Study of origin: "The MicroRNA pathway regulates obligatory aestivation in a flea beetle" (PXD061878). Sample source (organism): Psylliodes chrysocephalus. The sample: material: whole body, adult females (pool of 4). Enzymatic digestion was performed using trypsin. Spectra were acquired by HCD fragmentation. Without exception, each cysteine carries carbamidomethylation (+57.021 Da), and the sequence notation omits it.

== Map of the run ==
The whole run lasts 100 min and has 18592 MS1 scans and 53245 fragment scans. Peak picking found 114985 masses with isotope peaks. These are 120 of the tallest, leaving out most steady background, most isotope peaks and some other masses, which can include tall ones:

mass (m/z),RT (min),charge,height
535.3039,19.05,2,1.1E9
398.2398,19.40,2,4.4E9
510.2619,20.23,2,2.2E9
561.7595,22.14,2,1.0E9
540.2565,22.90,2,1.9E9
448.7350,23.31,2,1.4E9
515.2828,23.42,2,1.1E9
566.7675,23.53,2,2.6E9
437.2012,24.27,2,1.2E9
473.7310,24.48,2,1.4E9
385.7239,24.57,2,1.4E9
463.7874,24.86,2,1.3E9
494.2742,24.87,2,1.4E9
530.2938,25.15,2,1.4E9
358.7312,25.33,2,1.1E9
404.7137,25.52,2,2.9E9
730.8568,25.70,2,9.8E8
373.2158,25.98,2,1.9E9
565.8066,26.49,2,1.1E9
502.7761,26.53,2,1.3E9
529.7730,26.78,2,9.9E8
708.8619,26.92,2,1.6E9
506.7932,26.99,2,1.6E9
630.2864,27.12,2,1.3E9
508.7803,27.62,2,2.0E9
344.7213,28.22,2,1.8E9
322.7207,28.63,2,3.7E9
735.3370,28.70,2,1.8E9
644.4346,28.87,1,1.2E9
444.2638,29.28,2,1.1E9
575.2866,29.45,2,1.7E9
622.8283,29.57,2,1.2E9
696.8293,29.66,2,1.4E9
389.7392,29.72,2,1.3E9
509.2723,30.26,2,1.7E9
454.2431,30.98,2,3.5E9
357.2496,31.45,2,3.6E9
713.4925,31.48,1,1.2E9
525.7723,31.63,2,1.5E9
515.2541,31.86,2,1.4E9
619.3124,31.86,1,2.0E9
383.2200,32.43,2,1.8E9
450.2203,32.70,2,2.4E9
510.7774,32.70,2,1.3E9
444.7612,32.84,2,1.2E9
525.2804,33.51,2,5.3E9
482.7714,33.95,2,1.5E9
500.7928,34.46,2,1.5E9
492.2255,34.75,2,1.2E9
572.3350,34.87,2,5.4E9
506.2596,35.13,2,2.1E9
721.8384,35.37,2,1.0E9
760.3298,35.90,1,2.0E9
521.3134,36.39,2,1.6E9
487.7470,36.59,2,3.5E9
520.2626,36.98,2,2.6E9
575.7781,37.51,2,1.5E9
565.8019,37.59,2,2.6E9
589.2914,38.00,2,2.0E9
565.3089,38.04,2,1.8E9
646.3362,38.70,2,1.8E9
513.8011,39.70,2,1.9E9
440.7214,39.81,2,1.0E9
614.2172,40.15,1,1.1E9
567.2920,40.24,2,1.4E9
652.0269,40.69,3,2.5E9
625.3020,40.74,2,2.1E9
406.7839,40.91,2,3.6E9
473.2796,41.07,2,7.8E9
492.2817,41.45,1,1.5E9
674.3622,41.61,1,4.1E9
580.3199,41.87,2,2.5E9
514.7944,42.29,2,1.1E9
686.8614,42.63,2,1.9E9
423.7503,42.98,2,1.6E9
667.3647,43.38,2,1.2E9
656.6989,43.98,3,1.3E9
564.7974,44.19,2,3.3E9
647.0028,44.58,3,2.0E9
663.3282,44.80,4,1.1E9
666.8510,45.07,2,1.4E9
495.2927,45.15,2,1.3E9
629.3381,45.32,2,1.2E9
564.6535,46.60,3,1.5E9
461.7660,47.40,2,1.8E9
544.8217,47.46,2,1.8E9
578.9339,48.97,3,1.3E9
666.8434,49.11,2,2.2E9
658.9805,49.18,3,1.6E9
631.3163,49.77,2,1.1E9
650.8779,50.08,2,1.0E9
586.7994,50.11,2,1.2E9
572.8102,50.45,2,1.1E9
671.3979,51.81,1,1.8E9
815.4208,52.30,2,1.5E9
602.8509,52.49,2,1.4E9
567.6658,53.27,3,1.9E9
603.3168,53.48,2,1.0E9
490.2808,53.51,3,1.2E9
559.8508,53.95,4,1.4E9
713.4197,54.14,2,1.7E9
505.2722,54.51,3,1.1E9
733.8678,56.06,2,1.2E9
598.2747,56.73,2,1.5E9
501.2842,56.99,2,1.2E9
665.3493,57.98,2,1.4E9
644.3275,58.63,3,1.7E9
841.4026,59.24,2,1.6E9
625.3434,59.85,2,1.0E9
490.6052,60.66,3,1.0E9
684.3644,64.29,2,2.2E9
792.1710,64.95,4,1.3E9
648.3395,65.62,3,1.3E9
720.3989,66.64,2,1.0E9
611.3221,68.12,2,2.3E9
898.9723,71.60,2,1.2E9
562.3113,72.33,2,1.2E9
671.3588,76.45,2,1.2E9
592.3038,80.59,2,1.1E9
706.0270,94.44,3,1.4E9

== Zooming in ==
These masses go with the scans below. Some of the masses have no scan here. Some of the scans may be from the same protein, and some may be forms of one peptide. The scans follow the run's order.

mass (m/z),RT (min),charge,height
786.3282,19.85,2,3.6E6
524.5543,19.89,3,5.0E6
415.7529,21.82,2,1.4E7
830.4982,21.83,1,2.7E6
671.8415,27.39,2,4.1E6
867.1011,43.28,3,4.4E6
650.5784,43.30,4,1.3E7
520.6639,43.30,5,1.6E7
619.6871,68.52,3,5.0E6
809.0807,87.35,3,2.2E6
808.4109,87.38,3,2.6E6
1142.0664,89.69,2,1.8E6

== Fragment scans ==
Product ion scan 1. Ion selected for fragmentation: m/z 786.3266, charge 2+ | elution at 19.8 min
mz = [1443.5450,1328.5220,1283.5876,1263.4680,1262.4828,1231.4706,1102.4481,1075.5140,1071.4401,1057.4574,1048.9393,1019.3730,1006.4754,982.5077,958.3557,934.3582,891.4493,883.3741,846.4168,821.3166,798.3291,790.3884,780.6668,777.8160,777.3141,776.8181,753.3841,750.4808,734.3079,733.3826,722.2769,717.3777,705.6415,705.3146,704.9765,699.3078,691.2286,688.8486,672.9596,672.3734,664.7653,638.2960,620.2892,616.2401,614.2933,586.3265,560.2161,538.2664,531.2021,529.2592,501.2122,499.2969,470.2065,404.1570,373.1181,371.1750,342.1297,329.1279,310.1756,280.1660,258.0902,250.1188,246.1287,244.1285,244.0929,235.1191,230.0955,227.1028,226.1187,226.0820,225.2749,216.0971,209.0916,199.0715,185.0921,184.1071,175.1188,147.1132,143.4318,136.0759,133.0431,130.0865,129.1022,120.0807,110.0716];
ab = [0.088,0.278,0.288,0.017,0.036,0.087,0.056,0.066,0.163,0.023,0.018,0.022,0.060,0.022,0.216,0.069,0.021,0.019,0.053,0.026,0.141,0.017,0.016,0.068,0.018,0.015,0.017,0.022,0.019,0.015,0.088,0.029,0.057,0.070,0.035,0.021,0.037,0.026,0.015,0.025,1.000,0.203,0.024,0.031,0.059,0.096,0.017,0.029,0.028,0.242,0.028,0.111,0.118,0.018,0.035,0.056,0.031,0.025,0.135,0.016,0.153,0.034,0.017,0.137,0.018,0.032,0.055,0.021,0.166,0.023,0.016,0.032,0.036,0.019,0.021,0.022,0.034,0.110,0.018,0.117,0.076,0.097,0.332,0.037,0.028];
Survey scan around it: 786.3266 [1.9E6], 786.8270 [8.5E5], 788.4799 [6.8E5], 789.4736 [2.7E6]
Fragment annotation: 147.1132 y1 | 310.1756 y2 | 470.2065 y3 | 638.2960 y5 | 798.3291 y6 | 958.3557 y7 | 1071.4401 y8 | 1231.4706 y9 | 616.2401 y9++ | 1328.5220 y10 | 664.7653 y10++ | 1443.5450 y11 | 722.2769 y11++ | 244.1285 b2 | 501.2122 b4 | 614.2933 b5 | 934.3582 b7 | 1102.4481 b9 | 1262.4828 b10 | 129.1022 y1-H2O | 130.0865 y1-NH3 | 226.1187 b2-H2O | 227.1028 b2-NH3 | 777.3141 p-H2O++ | 777.8160 p-NH3++ | 230.0955 int(PC-CO) | 258.0902 int(PC) | 329.1279 int(CPA) | 371.1750 int(PCL) | 373.1181 int(DPC) | 531.2021 int(PCLC) | 133.0431 immonium C(cam) | 136.0759 immonium Y
Proposed sequence: KDPCLCCPACYK - 99%
From: Uncharacterized protein (PSYICH_LOCUS9647, A0A9P0CZT7)

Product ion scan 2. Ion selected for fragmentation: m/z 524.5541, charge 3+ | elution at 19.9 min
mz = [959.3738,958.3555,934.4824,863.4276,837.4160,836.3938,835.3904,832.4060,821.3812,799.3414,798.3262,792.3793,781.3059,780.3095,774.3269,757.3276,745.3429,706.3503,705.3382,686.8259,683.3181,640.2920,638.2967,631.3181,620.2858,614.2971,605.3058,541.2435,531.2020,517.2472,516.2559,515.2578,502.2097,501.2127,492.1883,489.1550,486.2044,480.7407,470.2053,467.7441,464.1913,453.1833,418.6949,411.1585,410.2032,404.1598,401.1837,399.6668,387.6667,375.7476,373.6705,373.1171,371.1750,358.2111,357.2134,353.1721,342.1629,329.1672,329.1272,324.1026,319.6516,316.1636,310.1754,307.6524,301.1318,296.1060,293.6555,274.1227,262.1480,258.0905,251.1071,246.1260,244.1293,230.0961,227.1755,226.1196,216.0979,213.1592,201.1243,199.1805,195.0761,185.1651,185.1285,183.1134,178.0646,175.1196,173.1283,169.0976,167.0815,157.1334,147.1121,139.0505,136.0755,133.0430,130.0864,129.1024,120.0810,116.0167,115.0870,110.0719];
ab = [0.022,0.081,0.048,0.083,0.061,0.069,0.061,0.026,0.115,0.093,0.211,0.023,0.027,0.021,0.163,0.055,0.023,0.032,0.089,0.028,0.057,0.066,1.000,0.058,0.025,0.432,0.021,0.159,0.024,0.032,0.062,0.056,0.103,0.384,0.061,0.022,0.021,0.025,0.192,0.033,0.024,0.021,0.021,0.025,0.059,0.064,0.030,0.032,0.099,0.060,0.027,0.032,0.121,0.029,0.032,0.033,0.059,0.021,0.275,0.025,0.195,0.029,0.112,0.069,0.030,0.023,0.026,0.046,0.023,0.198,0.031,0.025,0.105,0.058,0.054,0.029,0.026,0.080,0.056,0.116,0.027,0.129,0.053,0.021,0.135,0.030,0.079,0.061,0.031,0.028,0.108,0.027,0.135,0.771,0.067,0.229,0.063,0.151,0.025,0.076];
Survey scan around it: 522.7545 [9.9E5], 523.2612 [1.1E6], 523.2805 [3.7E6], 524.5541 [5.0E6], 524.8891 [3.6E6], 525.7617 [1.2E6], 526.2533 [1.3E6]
The same neutral mass as scan 1, in a different charge state and at about the same time. The peaks in common include that scan's b4, b5, y1, y2, y3, y5, y6 and y7.
Fragment annotation: 147.1121 y1 | 310.1754 y2 | 470.2053 y3 | 541.2435 y4 | 638.2967 y5 | 319.6516 y5++ | 798.3262 y6 | 399.6668 y6++ | 958.3555 y7 | 411.1585 y9+++ | 244.1293 b2 | 501.2127 b4 | 251.1071 b4++ | 614.2971 b5 | 307.6524 b5++ | 774.3269 b6 | 387.6667 b6++ | 129.1024 y1-H2O | 130.0864 y1-NH3 | 453.1833 y3-NH3 | 781.3059 y6-NH3 | 226.1196 b2-H2O | 169.0976 int(PA) | 230.0961 int(PC-CO) | 246.1260 int(CL-CO) | 258.0905 int(PC) | 274.1227 int(CL) | 296.1060 int(CY-CO) | 324.1026 int(CY) | 329.1272 int(CPA) | 371.1750 int(PCL) | 373.1171 int(DPC) | 486.2044 int(DPCL) | 489.1550 int(CCPA) | 492.1883 int(PACY) | 531.2020 int(PCLC) | 133.0430 immonium C(cam) | 136.0755 immonium Y
Proposed sequence: KDPCLCCPACYK - 99%
From: Uncharacterized protein (PSYICH_LOCUS9647, A0A9P0CZT7)

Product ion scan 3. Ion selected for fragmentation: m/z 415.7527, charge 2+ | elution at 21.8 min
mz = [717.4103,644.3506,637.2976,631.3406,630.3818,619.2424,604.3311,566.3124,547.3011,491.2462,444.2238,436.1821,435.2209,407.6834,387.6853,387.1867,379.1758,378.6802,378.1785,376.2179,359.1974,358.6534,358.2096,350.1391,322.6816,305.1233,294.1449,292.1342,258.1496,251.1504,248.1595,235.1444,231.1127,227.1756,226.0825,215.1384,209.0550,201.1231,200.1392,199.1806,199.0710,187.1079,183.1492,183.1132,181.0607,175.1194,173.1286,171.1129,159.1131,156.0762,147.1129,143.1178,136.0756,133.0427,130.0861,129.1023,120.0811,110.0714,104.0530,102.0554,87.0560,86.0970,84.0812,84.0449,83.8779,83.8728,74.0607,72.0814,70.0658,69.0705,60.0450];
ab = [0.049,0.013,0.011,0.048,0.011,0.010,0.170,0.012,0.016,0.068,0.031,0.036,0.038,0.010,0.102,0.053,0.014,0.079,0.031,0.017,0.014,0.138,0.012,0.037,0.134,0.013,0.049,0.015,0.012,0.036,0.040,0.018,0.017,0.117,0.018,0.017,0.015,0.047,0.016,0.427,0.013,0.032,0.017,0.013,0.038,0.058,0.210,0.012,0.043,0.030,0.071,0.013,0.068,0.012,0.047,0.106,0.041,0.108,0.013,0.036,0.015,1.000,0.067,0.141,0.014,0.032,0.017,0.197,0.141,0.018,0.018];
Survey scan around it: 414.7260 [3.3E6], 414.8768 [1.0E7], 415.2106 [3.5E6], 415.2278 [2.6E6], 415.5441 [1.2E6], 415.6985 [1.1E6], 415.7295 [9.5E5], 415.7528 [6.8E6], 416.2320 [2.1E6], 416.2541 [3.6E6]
Fragment annotation: 147.1129 y1 | 248.1595 y2 | 376.2179 y3 | 491.2462 y4 | 604.3311 y5 | 717.4103 y6 | 227.1756 b2 | 129.1023 y1-H2O | 130.0861 y1-NH3 | 358.2096 y3-H2O | 199.1806 a2 | 74.0607 immonium T | 84.0449 immonium Q-NH3 | 84.0812 immonium K-NH3 | 86.0970 immonium L/I
Proposed sequence: ILIDQTK - 99%
From: K Homology domain-containing protein (PSYICH_LOCUS14399, A0A9P0D9W0)

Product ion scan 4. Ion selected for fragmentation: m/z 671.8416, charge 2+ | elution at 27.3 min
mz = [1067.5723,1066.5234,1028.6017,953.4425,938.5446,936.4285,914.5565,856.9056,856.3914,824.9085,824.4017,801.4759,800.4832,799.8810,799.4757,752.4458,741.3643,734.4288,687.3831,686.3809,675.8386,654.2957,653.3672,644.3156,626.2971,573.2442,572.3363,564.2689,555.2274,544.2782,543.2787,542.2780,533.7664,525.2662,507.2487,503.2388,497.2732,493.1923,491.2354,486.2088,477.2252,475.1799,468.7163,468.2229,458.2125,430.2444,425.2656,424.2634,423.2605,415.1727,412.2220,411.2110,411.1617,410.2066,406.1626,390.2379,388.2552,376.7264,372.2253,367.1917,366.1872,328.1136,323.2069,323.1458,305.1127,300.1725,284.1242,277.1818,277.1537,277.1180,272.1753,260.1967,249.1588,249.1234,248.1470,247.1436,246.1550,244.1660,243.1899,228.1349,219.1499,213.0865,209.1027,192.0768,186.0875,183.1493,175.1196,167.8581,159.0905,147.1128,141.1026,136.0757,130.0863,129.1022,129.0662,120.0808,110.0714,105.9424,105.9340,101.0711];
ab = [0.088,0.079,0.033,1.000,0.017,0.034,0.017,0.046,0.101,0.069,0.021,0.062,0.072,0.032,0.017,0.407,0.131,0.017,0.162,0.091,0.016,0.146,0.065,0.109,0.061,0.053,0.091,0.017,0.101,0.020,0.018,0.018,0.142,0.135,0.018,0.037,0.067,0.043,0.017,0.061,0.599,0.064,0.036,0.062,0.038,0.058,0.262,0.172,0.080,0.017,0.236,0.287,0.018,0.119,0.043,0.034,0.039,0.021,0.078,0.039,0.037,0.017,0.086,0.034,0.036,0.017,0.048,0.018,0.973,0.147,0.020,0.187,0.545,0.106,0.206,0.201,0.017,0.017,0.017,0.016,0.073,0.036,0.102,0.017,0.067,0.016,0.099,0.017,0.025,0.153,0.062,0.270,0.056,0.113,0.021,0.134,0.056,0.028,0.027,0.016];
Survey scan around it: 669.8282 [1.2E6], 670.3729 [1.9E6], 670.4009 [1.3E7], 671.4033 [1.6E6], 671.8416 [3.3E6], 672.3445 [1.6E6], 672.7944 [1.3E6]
Fragment annotation: 175.1196 y1 | 425.2656 y3 | 741.3643 y6 | 856.3914 y7 | 953.4425 y8 | 477.2252 y8++ | 1066.5234 y9 | 533.7664 y9++ | 277.1537 b2 | 390.2379 b3 | 468.2229 y8-H2O++ | 468.7163 y8-NH3++ | 372.2253 b3-H2O | 249.1588 a2 | 213.0865 int(PD) | 110.0714 immonium H | 136.0757 immonium Y
Proposed sequence: YLIPDSNDHIR - 99%
From: K Homology domain-containing protein (PSYICH_LOCUS14399, A0A9P0D9W0)

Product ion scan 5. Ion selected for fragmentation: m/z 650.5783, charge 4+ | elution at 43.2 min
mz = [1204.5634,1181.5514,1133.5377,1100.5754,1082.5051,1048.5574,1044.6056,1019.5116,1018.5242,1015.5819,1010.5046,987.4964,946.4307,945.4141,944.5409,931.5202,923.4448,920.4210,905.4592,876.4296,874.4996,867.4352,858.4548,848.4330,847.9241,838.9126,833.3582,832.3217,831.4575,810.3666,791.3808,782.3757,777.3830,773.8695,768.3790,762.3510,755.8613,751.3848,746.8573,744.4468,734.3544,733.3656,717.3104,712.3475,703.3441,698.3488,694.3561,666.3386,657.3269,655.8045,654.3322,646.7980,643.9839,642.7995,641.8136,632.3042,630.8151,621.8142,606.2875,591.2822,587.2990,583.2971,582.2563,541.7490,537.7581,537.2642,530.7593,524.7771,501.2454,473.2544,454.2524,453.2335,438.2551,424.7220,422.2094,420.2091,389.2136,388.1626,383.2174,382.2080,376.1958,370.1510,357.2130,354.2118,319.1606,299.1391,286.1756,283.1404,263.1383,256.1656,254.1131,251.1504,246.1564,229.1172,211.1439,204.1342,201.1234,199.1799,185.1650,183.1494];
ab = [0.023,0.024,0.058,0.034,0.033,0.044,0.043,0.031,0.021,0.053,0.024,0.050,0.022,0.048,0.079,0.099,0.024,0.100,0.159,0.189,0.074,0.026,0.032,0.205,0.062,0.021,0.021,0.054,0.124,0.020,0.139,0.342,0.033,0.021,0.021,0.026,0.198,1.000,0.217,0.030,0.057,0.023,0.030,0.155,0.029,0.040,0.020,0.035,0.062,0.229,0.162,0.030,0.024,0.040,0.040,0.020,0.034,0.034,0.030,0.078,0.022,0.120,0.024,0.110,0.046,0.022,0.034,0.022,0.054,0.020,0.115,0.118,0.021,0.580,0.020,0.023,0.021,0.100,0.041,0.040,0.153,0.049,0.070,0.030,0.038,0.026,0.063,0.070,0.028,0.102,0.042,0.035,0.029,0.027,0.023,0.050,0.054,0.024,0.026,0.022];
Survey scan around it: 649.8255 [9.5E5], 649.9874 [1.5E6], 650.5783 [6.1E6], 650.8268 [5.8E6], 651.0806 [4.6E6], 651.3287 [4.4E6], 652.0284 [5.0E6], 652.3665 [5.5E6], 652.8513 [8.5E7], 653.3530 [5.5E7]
Fragment annotation: 246.1564 y2 | 383.2174 y3 | 454.2524 y4 | 583.2971 y5 | 654.3322 y6 | 751.3848 y7 | 376.1958 y7++ | 848.4330 y8 | 424.7220 y8++ | 905.4592 y9 | 453.2335 y9++ | 388.1626 b3 | 501.2454 b4 | 541.7490 b9++ | 1181.5514 b10 | 591.2822 b10++ | 655.8045 b11++ | 712.3475 b12++ | 755.8613 b13++ | 791.3808 b14++ | 847.9241 b15++ | 876.4296 b16++ | 734.3544 y7-NH3 | 370.1510 b3-H2O | 646.7980 b11-H2O++ | 703.3441 b12-H2O++ | 746.8573 b13-H2O++ | 782.3757 b14-H2O++ | 838.9126 b15-H2O++ | 867.4352 b16-H2O++ | 473.2544 a4 | 201.1234 int(IS) | 229.1172 int(DL) | 251.1504 int(HL)
Proposed sequence: YSHLTDDLHVEISALGPPAEAHAR - 99%
From: K Homology domain-containing protein (PSYICH_LOCUS14399, A0A9P0D9W0)

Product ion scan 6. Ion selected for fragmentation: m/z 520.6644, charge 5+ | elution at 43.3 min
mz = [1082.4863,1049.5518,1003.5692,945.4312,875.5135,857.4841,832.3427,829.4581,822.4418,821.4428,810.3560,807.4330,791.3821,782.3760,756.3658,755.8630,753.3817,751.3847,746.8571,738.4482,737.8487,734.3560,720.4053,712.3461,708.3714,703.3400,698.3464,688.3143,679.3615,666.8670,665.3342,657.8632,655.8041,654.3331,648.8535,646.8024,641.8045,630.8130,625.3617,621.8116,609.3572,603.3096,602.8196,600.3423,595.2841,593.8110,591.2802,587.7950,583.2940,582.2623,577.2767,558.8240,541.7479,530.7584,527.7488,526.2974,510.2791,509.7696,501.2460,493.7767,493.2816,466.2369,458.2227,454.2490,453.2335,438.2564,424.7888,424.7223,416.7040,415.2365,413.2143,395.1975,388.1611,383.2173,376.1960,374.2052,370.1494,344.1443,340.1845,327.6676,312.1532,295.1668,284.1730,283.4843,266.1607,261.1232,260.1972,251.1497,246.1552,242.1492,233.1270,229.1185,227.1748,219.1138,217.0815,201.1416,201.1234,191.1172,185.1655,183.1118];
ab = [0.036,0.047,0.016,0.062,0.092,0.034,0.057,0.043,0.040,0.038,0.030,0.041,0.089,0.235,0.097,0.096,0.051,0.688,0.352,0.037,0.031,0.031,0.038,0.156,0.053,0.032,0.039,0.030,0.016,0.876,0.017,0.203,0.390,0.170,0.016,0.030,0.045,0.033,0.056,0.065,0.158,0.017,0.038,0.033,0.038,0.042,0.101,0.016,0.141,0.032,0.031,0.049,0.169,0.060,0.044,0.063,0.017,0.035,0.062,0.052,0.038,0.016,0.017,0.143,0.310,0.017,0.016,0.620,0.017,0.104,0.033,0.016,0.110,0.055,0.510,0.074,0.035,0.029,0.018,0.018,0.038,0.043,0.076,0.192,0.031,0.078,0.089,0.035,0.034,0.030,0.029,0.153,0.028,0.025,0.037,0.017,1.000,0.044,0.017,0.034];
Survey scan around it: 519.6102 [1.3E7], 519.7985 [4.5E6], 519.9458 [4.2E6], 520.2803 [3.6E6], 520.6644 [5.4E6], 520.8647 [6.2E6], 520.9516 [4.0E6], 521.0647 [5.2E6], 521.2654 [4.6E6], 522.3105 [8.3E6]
Same neutral mass as scan 5, in a different charge state and at about the same time. Shared peaks include that scan's y3, y4, y5, y6, y7, y7++, y8++ and y9++.
Fragment annotation: 246.1552 y2 | 383.2173 y3 | 454.2490 y4 | 583.2940 y5 | 654.3331 y6 | 327.6676 y6++ | 751.3847 y7 | 376.1960 y7++ | 424.7223 y8++ | 283.4843 y8+++ | 453.2335 y9++ | 509.7696 y10++ | 340.1845 y10+++ | 388.1611 b3 | 501.2460 b4 | 832.3427 b7 | 945.4312 b8 | 1082.4863 b9 | 541.7479 b9++ | 591.2802 b10++ | 655.8041 b11++ | 712.3461 b12++ | 755.8630 b13++ | 791.3821 b14++ | 219.1138 y4-NH3++ | 734.3560 y7-NH3 | 370.1494 b3-H2O | 646.8024 b11-H2O++ | 703.3400 b12-H2O++ | 746.8571 b13-H2O++ | 782.3760 b14-H2O++ | 183.1118 int(IS-H2O) | 201.1234 int(IS) | 217.0815 int(TD) | 229.1185 int(DL) | 242.1492 int(ALG) | 251.1497 int(HL) | 344.1443 int(DDL) | 577.2767 int(PAEAHA) | 756.3658 b13++ iso1
Proposed sequence: YSHLTDDLHVEISALGPPAEAHAR - 99%
From: K Homology domain-containing protein (PSYICH_LOCUS14399, A0A9P0D9W0)

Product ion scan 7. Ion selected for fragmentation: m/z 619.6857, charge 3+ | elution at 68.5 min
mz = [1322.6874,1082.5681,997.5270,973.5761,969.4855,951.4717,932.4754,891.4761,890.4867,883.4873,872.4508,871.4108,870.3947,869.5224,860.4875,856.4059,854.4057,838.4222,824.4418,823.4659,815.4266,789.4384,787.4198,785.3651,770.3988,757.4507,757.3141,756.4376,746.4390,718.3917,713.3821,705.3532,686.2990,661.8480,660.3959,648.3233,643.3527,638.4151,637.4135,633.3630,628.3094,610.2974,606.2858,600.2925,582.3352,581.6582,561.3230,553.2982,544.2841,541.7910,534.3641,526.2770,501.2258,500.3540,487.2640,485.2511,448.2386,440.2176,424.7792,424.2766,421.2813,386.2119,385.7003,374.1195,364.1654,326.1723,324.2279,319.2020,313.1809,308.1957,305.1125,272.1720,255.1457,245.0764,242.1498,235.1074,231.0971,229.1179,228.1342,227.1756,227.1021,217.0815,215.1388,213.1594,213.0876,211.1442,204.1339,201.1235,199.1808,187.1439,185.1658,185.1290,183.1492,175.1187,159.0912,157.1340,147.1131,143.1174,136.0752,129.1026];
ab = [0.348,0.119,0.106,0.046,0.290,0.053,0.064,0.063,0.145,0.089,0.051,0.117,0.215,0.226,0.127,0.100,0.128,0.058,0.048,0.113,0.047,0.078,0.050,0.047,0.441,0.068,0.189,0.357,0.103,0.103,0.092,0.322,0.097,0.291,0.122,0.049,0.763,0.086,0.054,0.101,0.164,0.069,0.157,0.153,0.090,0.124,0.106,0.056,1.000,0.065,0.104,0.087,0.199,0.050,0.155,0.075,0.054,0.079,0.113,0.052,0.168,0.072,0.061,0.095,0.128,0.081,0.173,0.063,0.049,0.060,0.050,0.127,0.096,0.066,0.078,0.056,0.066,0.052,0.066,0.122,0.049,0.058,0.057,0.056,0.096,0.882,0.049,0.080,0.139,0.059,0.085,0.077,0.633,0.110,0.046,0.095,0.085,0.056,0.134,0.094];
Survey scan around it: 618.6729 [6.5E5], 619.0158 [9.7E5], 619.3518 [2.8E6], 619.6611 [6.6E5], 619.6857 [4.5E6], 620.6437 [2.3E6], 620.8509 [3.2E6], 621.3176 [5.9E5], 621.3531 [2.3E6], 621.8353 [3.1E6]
Fragment annotation: 147.1131 y1 | 204.1339 y2 | 364.1654 y3 | 501.2258 y4 | 600.2925 y5 | 713.3821 y6 | 770.3988 y7 | 385.7003 y7++ | 883.4873 y8 | 997.5270 y9 | 1322.6874 y12 | 661.8480 y12++ | 718.3917 y13++ | 823.4659 y15++ | 581.6582 y16+++ | 211.1442 b2 | 308.1957 b3 | 421.2813 b4 | 534.3641 b5 | 746.4390 b7 | 973.5761 b9 | 129.1026 y1-H2O | 183.1492 a2 | 324.2279 int(PLI) | 326.1723 int(IPD) | 440.2176 int(PDIN) | 553.2982 int(PDINI) | 633.3630 int(PPLIPD)
Proposed sequence: LPPLIPDINIGLVHCGK via the M+1 peak - 99%
From: DnaJ homolog subfamily C member 10 (PSYICH_LOCUS5978, A0A9P0CVY4)

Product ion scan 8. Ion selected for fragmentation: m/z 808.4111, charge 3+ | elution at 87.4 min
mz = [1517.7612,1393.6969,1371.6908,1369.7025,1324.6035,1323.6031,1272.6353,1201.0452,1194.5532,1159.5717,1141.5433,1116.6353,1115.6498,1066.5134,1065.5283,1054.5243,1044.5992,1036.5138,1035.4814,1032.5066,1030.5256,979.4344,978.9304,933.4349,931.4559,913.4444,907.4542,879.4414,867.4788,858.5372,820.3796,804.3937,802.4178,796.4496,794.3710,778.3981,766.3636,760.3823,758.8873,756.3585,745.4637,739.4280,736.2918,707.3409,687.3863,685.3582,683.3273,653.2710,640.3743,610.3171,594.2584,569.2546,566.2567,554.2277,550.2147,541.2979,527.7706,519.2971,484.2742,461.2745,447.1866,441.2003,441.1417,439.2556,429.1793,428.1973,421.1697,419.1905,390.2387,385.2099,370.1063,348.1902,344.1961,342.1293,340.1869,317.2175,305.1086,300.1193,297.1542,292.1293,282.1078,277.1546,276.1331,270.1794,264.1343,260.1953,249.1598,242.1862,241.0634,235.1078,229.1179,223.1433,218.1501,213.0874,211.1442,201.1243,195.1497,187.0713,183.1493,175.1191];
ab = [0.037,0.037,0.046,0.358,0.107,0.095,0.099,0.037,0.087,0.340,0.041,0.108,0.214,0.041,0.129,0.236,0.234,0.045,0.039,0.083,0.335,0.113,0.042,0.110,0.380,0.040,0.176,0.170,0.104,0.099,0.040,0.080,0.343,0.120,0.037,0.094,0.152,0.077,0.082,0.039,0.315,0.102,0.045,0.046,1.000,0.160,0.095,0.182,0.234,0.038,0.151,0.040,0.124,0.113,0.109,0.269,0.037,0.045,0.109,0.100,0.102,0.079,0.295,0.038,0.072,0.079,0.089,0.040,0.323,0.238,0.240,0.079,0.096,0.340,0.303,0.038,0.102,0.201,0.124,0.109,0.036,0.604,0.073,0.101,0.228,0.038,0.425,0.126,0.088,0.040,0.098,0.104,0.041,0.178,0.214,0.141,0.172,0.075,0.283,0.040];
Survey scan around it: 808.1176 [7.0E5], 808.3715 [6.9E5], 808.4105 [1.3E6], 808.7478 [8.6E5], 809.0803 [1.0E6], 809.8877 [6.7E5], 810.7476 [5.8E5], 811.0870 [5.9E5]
Fragment annotation: 260.1953 y2 | 519.2971 y4 | 687.3863 y6 | 344.1961 y6++ | 802.4178 y7 | 931.4559 y8 | 1030.5256 y9 | 1159.5717 y10 | 1272.6353 y11 | 1369.7025 y12 | 685.3582 y12++ | 758.8873 y13++ | 277.1546 b2 | 390.2387 b3 | 461.2745 b4 | 760.3823 b7 | 907.4542 b8 | 1054.5243 b9 | 1393.6969 b12 | 242.1862 y2-H2O | 913.4444 y8-H2O | 1141.5433 y10-H2O | 1065.5283 y19-NH3++ | 1036.5138 b9-H2O | 249.1598 a2 | 282.1078 int(PDS-H2O) | 297.1542 int(PAQ) | 300.1193 int(PDS) | 340.1869 int(PIE) | 342.1293 int(EDP) | 348.1902 int(YLA) | 428.1973 int(PAQM) | 439.2556 int(PIEV) | 441.2003 int(VEDP) | 447.1866 int(PDSF) | 594.2584 int(PDSFF) | 683.3273 int(PIEVED)
Proposed sequence: LYLAPDSFFPIEVEDPAQMLK - 99%
From: DnaJ homolog subfamily C member 10 (PSYICH_LOCUS5978, A0A9P0CVY4)

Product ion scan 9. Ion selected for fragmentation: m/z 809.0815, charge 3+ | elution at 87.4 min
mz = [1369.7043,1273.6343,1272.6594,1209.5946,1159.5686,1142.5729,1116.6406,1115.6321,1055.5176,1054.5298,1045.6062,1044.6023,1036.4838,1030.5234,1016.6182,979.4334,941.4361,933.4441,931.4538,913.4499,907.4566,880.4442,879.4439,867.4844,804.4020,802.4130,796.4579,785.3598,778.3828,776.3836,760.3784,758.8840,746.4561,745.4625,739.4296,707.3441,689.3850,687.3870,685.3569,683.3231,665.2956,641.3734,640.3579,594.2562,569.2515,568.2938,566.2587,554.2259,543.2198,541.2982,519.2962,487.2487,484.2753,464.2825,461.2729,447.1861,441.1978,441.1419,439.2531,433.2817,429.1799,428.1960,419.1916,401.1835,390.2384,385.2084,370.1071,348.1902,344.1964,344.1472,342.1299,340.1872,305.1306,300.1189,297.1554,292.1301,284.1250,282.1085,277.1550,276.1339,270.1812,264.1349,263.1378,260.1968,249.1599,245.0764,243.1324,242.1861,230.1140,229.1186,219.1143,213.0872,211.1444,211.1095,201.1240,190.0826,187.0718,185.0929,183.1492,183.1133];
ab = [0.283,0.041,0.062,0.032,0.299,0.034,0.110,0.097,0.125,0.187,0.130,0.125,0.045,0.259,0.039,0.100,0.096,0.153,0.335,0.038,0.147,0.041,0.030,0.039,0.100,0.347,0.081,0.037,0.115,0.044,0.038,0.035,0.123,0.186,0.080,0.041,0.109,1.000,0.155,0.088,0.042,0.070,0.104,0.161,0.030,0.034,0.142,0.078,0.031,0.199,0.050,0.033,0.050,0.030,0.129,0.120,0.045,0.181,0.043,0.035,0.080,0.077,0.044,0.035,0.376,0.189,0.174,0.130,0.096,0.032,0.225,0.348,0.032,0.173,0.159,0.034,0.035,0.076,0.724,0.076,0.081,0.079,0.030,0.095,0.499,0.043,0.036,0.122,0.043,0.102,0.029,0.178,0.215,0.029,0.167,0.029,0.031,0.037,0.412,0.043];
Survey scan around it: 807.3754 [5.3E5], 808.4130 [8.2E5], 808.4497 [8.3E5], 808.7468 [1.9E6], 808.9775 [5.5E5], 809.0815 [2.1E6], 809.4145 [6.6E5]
Fragment annotation: 260.1968 y2 | 519.2962 y4 | 687.3870 y6 | 344.1964 y6++ | 802.4130 y7 | 931.4538 y8 | 1030.5234 y9 | 1159.5686 y10 | 1272.6594 y11 | 1369.7043 y12 | 685.3569 y12++ | 758.8840 y13++ | 277.1550 b2 | 390.2384 b3 | 461.2729 b4 | 907.4566 b8 | 1054.5298 b9 | 242.1861 y2-H2O | 913.4499 y8-H2O | 249.1599 a2 | 433.2817 a4 | 183.1492 int(PI-CO) | 185.0929 int(PD-CO) | 201.1240 int(EV-CO) | 211.1095 int(EV-H2O) | 211.1444 int(PI) | 213.0872 int(PD) | 229.1186 int(EV) | 243.1324 int(IE) | 245.0764 int(ED) | 282.1085 int(PDS-H2O) | 284.1250 int(APD) | 297.1554 int(PAQ) | 300.1189 int(PDS) | 340.1872 int(PIE) | 342.1299 int(EDP) | 344.1472 int(VED) | 348.1902 int(YLA) | 428.1960 int(PAQM) | 439.2531 int(PIEV) | 441.1978 int(VEDP) | 447.1861 int(PDSF) | 568.2938 int(PIEVE) | 594.2562 int(PDSFF) | 683.3231 int(PIEVED)
Proposed sequence: LYLAPDSFFPIEVEDPAQMLK via the M+2 peak - 99%
From: DnaJ homolog subfamily C member 10 (PSYICH_LOCUS5978, A0A9P0CVY4)

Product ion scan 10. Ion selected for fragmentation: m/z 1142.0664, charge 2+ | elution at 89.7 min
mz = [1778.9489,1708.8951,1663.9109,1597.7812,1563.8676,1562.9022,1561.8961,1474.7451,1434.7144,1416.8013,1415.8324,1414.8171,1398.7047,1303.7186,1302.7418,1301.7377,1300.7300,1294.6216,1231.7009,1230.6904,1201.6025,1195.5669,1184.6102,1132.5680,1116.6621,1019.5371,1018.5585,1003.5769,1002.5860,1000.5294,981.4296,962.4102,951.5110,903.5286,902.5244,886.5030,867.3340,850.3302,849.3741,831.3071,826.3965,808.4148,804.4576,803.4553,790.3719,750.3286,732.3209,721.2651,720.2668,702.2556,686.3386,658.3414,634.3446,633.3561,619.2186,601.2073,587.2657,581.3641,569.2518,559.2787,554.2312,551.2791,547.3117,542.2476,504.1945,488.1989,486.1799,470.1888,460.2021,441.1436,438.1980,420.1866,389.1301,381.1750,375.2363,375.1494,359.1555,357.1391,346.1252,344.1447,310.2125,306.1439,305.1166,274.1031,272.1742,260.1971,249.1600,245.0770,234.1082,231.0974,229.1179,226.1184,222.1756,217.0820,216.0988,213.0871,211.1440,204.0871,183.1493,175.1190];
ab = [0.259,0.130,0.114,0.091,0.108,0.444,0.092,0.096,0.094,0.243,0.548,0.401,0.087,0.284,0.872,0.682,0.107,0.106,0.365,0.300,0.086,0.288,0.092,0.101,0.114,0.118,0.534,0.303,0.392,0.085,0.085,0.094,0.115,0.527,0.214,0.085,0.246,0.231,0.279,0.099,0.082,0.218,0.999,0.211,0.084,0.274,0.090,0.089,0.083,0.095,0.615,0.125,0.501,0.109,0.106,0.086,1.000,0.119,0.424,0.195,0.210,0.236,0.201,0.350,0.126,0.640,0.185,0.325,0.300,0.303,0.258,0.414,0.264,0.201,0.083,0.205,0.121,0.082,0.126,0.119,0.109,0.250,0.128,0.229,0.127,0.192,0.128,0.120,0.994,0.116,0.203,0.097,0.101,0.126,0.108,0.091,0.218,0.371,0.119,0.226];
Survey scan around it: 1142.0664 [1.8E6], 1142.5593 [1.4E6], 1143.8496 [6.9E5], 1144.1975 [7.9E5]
Fragment annotation: none
Proposed sequence: no reliable match

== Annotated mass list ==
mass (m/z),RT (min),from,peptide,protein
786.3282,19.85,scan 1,KDPCLCCPACYK,Uncharacterized protein (A0A9P0CZT7)
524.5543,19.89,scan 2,KDPCLCCPACYK,Uncharacterized protein (A0A9P0CZT7)
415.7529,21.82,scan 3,ILIDQTK,K Homology domain-containing protein (A0A9P0D9W0)
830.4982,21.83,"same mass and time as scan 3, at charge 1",ILIDQTK,K Homology domain-containing protein (A0A9P0D9W0)
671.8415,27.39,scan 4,YLIPDSNDHIR,K Homology domain-containing protein (A0A9P0D9W0)
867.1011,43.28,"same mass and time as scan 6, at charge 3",YSHLTDDLHVEISALGPPAEAHAR,K Homology domain-containing protein (A0A9P0D9W0)
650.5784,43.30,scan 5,YSHLTDDLHVEISALGPPAEAHAR,K Homology domain-containing protein (A0A9P0D9W0)
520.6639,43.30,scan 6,YSHLTDDLHVEISALGPPAEAHAR,K Homology domain-containing protein (A0A9P0D9W0)
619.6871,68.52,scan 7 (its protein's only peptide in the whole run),LPPLIPDINIGLVHCGK via the M+1 peak,DnaJ homolog subfamily C member 10 (A0A9P0CVY4) (rests on one peptide)
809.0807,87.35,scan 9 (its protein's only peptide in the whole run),LYLAPDSFFPIEVEDPAQMLK via the M+2 peak,DnaJ homolog subfamily C member 10 (A0A9P0CVY4) (rests on one peptide)
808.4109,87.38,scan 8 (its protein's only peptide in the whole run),LYLAPDSFFPIEVEDPAQMLK,DnaJ homolog subfamily C member 10 (A0A9P0CVY4) (rests on one peptide)
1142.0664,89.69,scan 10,unknown,-

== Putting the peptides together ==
- Scans 3, 4, 5 and 6: 3 peptides of K Homology domain-containing protein (PSYICH_LOCUS14399, A0A9P0D9W0). These scans cover residues 54-60, 163-186 and 197-207 of its 392 residues.
- Scans 7, 8 and 9: 2 peptides of DnaJ homolog subfamily C member 10 (PSYICH_LOCUS5978, A0A9P0CVY4). These scans cover residues 384-400 and 748-768 of its 785 residues.